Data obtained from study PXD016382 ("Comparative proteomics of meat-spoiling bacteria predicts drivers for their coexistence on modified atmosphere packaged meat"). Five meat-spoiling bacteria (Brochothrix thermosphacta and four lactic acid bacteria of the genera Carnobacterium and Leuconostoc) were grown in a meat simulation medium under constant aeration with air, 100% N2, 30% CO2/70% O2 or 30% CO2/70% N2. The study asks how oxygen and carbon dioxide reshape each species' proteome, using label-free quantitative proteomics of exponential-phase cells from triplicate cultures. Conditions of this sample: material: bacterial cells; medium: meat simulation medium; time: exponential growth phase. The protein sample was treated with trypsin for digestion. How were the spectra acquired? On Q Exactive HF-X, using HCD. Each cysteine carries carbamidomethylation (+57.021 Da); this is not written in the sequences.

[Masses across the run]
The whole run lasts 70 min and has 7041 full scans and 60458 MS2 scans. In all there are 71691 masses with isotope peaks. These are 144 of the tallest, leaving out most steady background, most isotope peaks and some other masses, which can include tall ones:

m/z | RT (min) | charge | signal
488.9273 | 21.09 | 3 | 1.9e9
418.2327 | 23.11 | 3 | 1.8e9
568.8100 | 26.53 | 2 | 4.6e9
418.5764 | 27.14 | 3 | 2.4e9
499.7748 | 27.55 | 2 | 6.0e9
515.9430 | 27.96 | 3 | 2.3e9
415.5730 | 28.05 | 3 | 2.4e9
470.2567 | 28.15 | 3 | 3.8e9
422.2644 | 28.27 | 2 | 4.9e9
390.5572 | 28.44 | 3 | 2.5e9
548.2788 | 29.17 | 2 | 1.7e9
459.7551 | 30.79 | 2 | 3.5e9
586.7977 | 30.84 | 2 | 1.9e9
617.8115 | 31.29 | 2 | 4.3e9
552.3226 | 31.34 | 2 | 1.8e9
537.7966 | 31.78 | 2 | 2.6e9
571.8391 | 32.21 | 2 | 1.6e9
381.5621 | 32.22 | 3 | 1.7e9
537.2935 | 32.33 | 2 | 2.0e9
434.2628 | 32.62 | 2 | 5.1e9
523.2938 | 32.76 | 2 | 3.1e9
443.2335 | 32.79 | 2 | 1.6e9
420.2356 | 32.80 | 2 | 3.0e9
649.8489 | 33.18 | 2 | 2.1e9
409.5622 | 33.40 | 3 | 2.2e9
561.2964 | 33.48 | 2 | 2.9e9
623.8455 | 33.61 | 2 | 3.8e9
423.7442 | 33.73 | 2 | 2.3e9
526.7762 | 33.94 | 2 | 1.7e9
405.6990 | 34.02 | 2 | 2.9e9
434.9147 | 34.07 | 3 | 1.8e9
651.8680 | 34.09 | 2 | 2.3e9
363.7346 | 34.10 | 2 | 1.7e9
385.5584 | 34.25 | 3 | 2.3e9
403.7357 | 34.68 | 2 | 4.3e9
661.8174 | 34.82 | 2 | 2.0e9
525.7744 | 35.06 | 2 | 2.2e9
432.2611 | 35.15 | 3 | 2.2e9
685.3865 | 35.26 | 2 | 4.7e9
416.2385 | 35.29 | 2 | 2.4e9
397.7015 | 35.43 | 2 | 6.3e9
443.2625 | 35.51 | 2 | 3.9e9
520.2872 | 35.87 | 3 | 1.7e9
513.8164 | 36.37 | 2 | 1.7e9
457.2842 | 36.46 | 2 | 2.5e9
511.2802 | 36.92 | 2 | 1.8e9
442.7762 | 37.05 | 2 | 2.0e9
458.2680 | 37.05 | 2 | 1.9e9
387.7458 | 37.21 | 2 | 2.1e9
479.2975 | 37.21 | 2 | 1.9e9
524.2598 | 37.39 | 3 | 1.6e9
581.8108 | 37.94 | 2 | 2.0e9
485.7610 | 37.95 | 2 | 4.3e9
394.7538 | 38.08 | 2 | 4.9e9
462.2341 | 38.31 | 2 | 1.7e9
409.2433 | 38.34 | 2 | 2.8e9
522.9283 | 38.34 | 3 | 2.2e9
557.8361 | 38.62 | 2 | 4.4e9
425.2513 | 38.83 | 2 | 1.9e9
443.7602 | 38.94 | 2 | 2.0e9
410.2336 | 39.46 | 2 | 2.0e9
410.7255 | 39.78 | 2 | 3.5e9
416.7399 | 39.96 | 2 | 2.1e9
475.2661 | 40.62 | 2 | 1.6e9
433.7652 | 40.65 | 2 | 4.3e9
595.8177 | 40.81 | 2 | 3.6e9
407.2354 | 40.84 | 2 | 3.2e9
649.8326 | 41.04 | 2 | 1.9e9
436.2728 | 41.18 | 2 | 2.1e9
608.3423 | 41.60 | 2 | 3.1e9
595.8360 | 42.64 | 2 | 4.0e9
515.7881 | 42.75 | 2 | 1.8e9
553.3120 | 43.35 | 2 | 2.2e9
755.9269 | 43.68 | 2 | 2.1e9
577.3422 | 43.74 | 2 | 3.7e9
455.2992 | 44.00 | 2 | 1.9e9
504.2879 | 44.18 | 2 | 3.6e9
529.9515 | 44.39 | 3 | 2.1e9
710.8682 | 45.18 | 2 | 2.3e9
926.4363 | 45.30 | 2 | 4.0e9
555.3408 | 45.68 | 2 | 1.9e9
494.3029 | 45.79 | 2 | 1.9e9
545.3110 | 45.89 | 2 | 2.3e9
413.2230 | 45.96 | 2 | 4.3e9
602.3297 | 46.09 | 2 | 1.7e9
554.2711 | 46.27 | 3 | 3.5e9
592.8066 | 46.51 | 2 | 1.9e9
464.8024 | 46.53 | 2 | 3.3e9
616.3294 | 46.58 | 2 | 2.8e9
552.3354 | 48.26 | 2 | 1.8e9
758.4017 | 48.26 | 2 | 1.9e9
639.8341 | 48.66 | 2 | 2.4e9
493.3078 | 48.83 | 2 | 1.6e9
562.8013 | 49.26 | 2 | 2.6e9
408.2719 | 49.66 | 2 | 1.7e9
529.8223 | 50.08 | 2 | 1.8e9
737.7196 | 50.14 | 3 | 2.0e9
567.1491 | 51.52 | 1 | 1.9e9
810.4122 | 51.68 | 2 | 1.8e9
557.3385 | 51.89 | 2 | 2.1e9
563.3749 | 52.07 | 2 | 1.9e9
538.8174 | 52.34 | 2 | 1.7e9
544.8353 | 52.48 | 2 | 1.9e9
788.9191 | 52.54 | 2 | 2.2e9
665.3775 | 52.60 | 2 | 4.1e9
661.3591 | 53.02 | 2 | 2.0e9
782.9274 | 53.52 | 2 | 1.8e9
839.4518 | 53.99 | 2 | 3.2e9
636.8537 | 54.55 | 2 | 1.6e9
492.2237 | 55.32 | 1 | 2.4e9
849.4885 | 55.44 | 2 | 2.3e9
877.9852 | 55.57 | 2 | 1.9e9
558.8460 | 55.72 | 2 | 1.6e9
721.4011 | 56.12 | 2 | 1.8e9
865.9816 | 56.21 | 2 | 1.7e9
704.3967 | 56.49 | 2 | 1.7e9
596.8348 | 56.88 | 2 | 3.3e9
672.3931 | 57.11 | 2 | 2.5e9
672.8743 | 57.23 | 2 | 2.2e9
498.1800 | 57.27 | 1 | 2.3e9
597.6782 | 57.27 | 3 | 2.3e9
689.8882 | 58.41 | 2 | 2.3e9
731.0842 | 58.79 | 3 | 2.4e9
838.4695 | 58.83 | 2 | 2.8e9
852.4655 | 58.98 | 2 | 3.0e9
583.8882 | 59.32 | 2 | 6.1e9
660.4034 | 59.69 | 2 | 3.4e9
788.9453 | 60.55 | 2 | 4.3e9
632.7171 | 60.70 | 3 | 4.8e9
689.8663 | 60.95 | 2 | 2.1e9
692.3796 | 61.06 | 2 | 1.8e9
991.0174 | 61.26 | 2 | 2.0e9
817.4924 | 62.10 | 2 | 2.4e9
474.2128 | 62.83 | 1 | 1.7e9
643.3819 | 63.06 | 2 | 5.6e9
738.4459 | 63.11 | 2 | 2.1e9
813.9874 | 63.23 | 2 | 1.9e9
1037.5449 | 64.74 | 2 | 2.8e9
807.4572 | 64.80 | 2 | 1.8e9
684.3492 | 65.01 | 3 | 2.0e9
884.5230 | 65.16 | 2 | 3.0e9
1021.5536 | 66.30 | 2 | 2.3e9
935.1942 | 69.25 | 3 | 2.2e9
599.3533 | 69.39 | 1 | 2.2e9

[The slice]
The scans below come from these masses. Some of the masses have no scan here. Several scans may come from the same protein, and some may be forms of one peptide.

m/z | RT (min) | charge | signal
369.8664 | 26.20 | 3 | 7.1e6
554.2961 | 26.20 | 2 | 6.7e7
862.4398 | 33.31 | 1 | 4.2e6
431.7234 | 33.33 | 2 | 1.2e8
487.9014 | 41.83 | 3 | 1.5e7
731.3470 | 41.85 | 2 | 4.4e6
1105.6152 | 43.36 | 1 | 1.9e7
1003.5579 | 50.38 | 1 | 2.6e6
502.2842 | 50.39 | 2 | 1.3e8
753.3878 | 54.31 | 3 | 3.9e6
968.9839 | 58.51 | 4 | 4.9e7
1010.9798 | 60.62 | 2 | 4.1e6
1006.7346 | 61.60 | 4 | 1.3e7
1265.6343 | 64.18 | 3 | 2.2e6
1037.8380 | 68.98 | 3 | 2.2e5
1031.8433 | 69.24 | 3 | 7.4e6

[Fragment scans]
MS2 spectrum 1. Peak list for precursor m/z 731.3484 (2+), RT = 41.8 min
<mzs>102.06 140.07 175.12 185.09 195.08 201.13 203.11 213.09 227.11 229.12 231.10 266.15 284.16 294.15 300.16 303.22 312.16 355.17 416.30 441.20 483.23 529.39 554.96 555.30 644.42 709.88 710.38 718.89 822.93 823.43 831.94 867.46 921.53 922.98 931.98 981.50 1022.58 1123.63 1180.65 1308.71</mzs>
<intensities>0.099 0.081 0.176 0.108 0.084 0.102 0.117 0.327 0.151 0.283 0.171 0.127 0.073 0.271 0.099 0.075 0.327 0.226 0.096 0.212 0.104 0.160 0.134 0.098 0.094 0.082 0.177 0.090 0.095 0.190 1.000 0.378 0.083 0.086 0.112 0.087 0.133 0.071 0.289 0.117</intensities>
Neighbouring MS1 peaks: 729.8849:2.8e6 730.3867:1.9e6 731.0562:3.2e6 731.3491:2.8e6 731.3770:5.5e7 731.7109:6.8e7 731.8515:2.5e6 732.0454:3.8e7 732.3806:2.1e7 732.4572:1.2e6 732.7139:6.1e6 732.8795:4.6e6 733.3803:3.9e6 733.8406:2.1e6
Sequence: VDHEAFEIEMNK (toss-up, 60%)
From: Alanine--tRNA ligase (alaS, A0A1D2KAI1), if the peptide is right
Peak annotations: none made

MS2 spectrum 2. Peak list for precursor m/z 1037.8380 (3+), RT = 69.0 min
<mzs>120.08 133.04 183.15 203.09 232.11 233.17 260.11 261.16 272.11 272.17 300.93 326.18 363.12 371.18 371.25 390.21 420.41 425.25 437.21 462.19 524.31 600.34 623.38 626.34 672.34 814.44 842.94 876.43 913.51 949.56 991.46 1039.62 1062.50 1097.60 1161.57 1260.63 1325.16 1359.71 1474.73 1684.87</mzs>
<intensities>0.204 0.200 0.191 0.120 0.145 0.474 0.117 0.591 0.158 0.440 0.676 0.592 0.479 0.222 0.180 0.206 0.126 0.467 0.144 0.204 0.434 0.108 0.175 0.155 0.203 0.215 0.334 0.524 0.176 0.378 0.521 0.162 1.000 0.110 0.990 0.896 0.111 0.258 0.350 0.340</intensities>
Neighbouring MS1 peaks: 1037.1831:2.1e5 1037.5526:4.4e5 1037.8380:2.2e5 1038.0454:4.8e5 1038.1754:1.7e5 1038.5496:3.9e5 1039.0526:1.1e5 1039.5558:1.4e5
Sequence: MACVLQEVETN[+0.9840]FESDLFM[+15.9949]PIINHVEK selected as M+1 (toss-up, 45%) or MACVLQ[+0.9840]EVETNFESDLFM[+15.9949]PIINHVEK selected as M+1 (long shot, 15%)
From: Alanine--tRNA ligase (alaS, A0A1D2KAI1), if the peptide is right
Peak annotations, assuming the first:
626.34	y5
949.56	y8 +PII
1325.16	y22^2+
203.09	b2 +MA
363.12	b3 +C
462.19	b4 +V
120.08	imm(F)
133.04	imm(C(cam))

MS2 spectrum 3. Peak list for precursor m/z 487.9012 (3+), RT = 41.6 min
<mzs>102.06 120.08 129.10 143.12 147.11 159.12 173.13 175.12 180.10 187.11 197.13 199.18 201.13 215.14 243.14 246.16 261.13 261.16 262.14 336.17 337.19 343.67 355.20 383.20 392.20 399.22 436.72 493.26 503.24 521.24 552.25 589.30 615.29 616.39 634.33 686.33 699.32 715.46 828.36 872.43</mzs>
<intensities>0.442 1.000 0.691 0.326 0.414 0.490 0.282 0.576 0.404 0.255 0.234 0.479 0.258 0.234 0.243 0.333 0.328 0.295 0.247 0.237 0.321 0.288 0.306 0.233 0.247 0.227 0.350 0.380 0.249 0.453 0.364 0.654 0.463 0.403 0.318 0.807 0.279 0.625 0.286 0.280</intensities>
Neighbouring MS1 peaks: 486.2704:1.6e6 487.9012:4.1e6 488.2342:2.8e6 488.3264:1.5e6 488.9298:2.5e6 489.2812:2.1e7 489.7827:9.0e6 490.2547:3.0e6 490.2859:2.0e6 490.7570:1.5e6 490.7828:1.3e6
Sequence: VDHEAFEIEMNK (near certain, 99%)
From: Alanine--tRNA ligase (alaS, A0A1D2KAI1)
Peak annotations:
147.11	y1 +K
261.16	y2 +N
392.20	y3 +M
521.24	y4 +E
261.13	y4^2+
634.33	y5 +I
552.25	b5
699.32	b6 +F
828.36	b7 +E
129.10	y1-H2O
503.24	y4-H2O
615.29	y10-H2O^2+
187.11	a2
102.06	imm(E)
120.08	imm(F)

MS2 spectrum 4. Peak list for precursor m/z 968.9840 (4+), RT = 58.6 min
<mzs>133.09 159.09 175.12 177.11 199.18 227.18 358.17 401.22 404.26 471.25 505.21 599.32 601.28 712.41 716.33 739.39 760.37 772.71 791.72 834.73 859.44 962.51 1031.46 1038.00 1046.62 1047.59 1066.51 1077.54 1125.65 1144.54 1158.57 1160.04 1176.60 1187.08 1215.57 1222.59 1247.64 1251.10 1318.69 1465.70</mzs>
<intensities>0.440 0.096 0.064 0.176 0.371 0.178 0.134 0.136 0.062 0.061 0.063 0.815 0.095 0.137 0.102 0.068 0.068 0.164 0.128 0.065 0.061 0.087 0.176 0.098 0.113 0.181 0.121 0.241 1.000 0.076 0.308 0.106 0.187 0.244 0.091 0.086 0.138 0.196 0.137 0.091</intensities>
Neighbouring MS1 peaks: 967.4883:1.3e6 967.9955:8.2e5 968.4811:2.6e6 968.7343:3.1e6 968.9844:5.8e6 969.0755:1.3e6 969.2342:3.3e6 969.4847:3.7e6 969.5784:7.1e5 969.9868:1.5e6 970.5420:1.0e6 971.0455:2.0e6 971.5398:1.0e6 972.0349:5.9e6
Sequence: IIPIEDNFWEIGAGPSGPNTEIFYDRGEAYDKEK selected as M+2 (toss-up, 55%)
From: Alanine--tRNA ligase (alaS, A0A1D2KAI1), if the peptide is right
Peak annotations:
404.26	y3 +KEK
1038.00	y17^2+
1066.51	y18^2+ +G
1158.57	y20^2+ +PS
772.71	y20^3+
1187.08	y21^2+ +G
791.72	y21^3+
1222.59	y22^2+ +A
1251.10	y23^2+ +G
1215.57	y32^3+
227.18	b2 +II
199.18	a2
358.17	int IED
716.33	int PIEDNF
159.09	imm(W)

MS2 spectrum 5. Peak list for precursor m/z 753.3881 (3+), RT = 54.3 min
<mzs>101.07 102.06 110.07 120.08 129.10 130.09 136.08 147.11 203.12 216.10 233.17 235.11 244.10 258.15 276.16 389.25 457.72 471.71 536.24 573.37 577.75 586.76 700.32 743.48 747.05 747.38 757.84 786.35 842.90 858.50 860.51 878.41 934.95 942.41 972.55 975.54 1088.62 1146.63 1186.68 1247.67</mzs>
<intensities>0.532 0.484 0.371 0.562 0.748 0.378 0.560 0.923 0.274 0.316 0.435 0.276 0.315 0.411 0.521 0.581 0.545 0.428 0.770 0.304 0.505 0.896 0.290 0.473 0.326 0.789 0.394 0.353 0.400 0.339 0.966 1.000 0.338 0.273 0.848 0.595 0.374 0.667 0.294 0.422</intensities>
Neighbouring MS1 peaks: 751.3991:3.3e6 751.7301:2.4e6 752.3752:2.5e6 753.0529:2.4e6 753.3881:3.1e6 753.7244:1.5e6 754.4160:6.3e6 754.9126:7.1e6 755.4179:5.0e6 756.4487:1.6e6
Sequence: NEEERFHETLNDGLAILEK selected as M+1 (near certain, 99%)
From: Alanine--tRNA ligase (alaS, A0A1D2KAI1)
Peak annotations:
147.11	y1 +K
276.16	y2 +E
389.25	y3 +L
573.37	y5 +AI
743.48	y7 +GL
858.50	y8 +D
972.55	y9 +N
1186.68	y11 +TL
244.10	b2 +NE
942.41	b7
471.71	b7^2+
536.24	b8^2+ +E
586.76	b9^2+ +T
700.32	b11^2+ +LN
757.84	b12^2+ +D
786.35	b13^2+ +G
842.90	b14^2+ +L
878.41	b15^2+ +A
934.95	b16^2+ +I
129.10	y1-H2O
130.09	y1-NH3
258.15	y2-H2O
577.75	b9-H2O^2+
216.10	a2
747.05	p-H2O^3+
747.38	p-NH3^3+
102.06	imm(E)
110.07	imm(H)
120.08	imm(F)

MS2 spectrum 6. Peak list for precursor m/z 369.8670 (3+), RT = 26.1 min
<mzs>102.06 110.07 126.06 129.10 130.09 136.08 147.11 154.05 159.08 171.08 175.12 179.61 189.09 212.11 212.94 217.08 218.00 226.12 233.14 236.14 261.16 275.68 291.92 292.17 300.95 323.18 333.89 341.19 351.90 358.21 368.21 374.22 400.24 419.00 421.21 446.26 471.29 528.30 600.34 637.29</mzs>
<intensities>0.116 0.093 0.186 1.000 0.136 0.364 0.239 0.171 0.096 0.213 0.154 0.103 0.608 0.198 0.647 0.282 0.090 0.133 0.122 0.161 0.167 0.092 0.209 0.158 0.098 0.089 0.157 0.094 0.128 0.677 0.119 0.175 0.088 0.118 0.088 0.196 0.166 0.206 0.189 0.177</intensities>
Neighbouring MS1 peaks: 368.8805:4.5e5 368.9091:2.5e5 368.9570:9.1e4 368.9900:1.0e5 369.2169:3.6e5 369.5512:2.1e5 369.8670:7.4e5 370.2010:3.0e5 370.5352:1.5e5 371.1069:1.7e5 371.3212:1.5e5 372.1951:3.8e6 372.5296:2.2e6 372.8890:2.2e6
Sequence: SEYKELPNK (near certain, 99%)
From: Alanine--tRNA ligase (alaS, A0A1D2KAI1)
Peak annotations:
147.11	y1 +K
261.16	y2 +N
358.21	y3 +P
179.61	y3^2+
600.34	y5 +EL
446.26	y7^2+ +YK
217.08	b2 +SE
637.29	b5 +YKE
129.10	y1-H2O
130.09	y1-NH3
341.19	y3-NH3
189.09	a2
421.21	int EYK
102.06	imm(E)
136.08	imm(Y)

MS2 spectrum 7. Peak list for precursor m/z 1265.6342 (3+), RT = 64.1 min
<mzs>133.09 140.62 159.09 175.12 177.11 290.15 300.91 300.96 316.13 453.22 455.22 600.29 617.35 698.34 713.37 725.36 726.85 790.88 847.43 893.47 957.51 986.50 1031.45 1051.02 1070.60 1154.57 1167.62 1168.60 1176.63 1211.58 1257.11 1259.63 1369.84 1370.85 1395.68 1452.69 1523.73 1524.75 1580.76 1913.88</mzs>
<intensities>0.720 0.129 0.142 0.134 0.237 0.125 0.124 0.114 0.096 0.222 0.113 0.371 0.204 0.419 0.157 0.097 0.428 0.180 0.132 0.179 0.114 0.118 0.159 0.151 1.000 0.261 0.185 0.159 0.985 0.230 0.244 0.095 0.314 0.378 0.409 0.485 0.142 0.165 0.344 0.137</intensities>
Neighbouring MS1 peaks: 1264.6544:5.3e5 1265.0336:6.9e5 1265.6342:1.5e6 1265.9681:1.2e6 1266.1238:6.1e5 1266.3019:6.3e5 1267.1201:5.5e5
Sequence: SLGLSDDRIIPIEDNFWEIGAGPSGPNTEIFYDR selected as M+1 (very likely, 90%)
From: Alanine--tRNA ligase (alaS, A0A1D2KAI1)
Peak annotations:
175.12	y1 +R
290.15	y2 +D
453.22	y3 +Y
600.29	y4 +F
713.37	y5 +I
1154.57	y9
1211.58	y10 +G
1395.68	y12 +PS
698.34	y12^2+
1452.69	y13 +G
726.85	y13^2+
1523.73	y14 +A
1580.76	y15 +G
790.88	y15^2+
847.43	y16^2+ +I
957.51	b9
1070.60	b10 +I
893.47	b16^2+
986.50	b17^2+ +W
1259.63	p-NH3^3+
316.13	int WE
455.22	int PIED
159.09	imm(W)

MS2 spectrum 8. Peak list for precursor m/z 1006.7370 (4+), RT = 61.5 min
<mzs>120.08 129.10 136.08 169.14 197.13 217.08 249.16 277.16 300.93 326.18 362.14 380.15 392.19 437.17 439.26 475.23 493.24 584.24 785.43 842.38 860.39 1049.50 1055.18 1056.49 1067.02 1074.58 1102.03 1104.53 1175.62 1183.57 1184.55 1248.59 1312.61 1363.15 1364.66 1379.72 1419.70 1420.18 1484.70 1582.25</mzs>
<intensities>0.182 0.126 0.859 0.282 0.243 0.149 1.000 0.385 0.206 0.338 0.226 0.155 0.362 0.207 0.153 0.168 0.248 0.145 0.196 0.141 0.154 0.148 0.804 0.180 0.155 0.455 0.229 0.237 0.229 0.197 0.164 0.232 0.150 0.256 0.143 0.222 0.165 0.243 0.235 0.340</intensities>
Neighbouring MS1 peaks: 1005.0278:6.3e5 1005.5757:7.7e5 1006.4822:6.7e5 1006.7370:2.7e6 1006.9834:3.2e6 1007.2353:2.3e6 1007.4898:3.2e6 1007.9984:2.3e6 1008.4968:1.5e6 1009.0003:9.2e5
Sequence: LYDTYGFPVELTEEYAEDQGLKVDHEAFEIEMNK selected as M+1 (toss-up, 60%)
From: Alanine--tRNA ligase (alaS, A0A1D2KAI1), if the peptide is right
Peak annotations:
1102.03	y19^2+
1183.57	y20^2+ +Y
1312.61	y22^2+ +EE
1363.15	y23^2+ +T
1582.25	y27^2+
1055.18	y27^3+
277.16	b2 +LY
392.19	b3 +D
493.24	b4 +T
860.39	b7 +YGF
129.10	y1-H2O
475.23	b4-H2O
842.38	b7-H2O
249.16	a2
169.14	int PV-CO
197.13	int PV
217.08	int DT
326.18	int PVE
362.14	int YDT-H2O
380.15	int YDT
437.17	int DTYG
439.26	int PVEL
120.08	imm(F)
136.08	imm(Y)

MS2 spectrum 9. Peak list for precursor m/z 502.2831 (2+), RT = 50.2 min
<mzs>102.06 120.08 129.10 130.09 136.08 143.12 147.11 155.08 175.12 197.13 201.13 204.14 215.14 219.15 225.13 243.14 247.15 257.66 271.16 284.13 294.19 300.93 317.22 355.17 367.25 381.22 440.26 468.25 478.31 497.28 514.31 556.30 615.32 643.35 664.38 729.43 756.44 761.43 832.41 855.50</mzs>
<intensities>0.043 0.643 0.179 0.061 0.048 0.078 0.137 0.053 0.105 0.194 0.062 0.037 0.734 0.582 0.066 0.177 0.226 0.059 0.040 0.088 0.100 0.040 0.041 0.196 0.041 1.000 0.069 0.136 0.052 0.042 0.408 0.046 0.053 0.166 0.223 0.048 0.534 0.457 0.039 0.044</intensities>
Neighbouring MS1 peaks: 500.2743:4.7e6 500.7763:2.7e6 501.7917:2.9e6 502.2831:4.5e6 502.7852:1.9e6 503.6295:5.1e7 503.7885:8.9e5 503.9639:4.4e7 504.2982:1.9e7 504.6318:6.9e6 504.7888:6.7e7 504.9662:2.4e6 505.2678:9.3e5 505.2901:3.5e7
Sequence: ELPGEAIFK (near certain, 99%)
From: Alanine--tRNA ligase (alaS, A0A1D2KAI1)
Peak annotations:
147.11	y1 +K
294.19	y2 +F
478.31	y4 +AI
664.38	y6 +GE
761.43	y7 +P
381.22	y7^2+
243.14	b2 +EL
129.10	y1-H2O
130.09	y1-NH3
225.13	b2-H2O
102.06	a1
215.14	a2
155.08	int PG
284.13	int PGE
355.17	int PGEA
468.25	int PGEAI
615.32	int PGEAIF
120.08	imm(F)
Another precursor seems to contribute: FVIEPLER (2+, m/z 501.79): y1 175.12, b2 247.15, y4 514.31, y5 643.35, y6 756.44, y7 855.50

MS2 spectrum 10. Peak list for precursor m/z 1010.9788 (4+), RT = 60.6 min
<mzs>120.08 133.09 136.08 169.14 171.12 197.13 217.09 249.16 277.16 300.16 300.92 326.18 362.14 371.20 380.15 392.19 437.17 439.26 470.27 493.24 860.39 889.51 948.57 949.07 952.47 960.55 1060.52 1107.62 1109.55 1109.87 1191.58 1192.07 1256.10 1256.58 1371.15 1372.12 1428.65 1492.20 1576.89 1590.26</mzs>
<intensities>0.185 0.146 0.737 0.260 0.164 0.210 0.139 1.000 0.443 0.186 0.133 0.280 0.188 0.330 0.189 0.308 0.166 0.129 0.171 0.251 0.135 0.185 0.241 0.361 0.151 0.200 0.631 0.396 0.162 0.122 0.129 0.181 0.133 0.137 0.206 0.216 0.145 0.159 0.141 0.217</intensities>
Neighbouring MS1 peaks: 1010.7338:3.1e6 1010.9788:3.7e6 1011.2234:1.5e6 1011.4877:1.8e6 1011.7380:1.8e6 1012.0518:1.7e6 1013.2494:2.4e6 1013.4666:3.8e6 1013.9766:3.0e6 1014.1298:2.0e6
Sequence: LYDTYGFPVELTEEYAEDQGLKVDHEAFEIEM[+15.9949]NK selected as M+2 (toss-up, 55%)
From: Alanine--tRNA ligase (alaS, A0A1D2KAI1), if the peptide is right
Peak annotations:
952.47	y16^2+
1256.10	y21^2+
1371.15	y23^2+ +TE
1492.20	y25^2+ +EL
1590.26	y27^2+ +PV
1060.52	y27^3+
277.16	b2 +LY
392.19	b3 +D
493.24	b4 +T
860.39	b7 +YGF
249.16	a2
169.14	int PV-CO
171.12	int GL
197.13	int PV
217.09	int DT
326.18	int PVE
362.14	int YDT-H2O
380.15	int YDT
437.17	int DTYG
439.26	int PVEL
120.08	imm(F)
136.08	imm(Y)

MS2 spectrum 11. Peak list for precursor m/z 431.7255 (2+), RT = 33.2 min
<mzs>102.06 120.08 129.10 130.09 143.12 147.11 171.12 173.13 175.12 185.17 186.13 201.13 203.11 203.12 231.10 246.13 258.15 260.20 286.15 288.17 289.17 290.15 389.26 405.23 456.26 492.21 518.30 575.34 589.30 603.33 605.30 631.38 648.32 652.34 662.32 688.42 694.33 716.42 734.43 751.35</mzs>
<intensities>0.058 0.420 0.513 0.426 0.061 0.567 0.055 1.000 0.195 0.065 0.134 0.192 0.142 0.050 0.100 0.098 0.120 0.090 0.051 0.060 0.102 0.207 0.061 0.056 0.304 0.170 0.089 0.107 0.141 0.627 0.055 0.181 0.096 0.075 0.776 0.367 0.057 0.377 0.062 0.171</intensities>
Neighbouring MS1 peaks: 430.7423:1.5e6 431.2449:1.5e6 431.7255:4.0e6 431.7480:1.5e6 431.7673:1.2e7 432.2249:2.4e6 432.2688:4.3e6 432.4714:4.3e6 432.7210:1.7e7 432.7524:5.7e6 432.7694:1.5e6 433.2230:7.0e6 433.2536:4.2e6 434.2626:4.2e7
Sequence: SLGLSDDR (near certain, 99%)
From: Alanine--tRNA ligase (alaS, A0A1D2KAI1)
Peak annotations:
175.12	y1 +R
290.15	y2 +D
492.21	y4 +SD
605.30	y5 +L
662.32	y6 +G
201.13	b2 +SL
258.15	b3 +G
173.13	a2

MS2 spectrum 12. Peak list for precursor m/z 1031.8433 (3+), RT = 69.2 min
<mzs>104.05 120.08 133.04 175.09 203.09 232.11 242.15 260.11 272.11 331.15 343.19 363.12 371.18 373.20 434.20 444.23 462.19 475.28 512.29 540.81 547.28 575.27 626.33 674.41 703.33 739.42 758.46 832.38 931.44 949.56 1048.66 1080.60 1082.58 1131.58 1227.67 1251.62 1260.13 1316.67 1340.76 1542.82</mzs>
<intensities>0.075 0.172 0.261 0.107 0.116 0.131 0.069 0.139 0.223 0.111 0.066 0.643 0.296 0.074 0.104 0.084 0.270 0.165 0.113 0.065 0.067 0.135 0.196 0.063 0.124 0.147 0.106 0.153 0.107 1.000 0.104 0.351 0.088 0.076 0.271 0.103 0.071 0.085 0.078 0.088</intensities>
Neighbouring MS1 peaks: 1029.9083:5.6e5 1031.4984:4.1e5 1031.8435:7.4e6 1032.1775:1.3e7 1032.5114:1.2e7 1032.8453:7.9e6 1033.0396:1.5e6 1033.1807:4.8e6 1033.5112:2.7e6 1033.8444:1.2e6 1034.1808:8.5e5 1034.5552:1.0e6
Sequence: MACVLQEVETNFESDLFMPIINHVEK (near certain, 99%)
From: Alanine--tRNA ligase (alaS, A0A1D2KAI1)
Peak annotations:
512.29	y4
626.33	y5 +N
739.42	y6 +I
949.56	y8 +PI
475.28	y8^2+
1080.60	y9 +M
540.81	y9^2+
1227.67	y10 +F
1340.76	y11 +L
1542.82	y13 +SD
1131.58	y19^2+
1260.13	y21^2+ +QE
1316.67	y22^2+ +L
203.09	b2 +MA
363.12	b3 +C
462.19	b4 +V
703.33	b6 +LQ
832.38	b7 +E
1251.62	y21-NH3^2+
175.09	a2
434.20	a4
232.11	int CV-CO
242.15	int LQ
260.11	int CV
331.15	int ACV
373.20	int CVL
444.23	int ACVL
674.41	int PIINHV
104.05	imm(M)
120.08	imm(F)
133.04	imm(C(cam))

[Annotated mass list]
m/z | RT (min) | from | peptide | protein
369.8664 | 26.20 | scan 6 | SEYKELPNK | alaS
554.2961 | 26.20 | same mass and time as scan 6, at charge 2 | SEYKELPNK | alaS
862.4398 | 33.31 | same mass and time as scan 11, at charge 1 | SLGLSDDR | alaS
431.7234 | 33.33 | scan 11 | SLGLSDDR | alaS
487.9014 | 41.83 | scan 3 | VDHEAFEIEMNK | alaS
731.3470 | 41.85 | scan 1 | VDHEAFEIEMNK (uncertain) | alaS, if the peptide is right
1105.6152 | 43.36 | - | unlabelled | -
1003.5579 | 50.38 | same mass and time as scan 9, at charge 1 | ELPGEAIFK | alaS
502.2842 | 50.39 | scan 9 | ELPGEAIFK | alaS
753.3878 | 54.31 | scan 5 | NEEERFHETLNDGLAILEK selected as M+1 | alaS
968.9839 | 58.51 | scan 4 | IIPIEDNFWEIGAGPSGPNTEIFYDRGEAYDKEK selected as M+2 (uncertain) | alaS, if the peptide is right
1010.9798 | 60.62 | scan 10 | LYDTYGFPVELTEEYAEDQGLKVDHEAFEIEM[+15.9949]NK selected as M+2 (uncertain) | alaS, if the peptide is right
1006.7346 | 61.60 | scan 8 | LYDTYGFPVELTEEYAEDQGLKVDHEAFEIEMNK selected as M+1 (uncertain) | alaS, if the peptide is right
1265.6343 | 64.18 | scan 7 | SLGLSDDRIIPIEDNFWEIGAGPSGPNTEIFYDR selected as M+1 | alaS
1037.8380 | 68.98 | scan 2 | MACVLQEVETN[+0.9840]FESDLFM[+15.9949]PIINHVEK selected as M+1 (only a guess) | alaS, if the peptide is right
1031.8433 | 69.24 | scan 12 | MACVLQEVETNFESDLFMPIINHVEK | alaS

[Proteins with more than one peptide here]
- Scans 3, 5, 6, 7, 9, 11 and 12: 7 peptides of Alanine--tRNA ligase (alaS, A0A1D2KAI1). These scans cover residues 142-175, 218-226, 237-262, 360-378, 390-398 and 421-432 of its 881 residues. Scans 1, 2, 4, 8 and 10 may belong here too.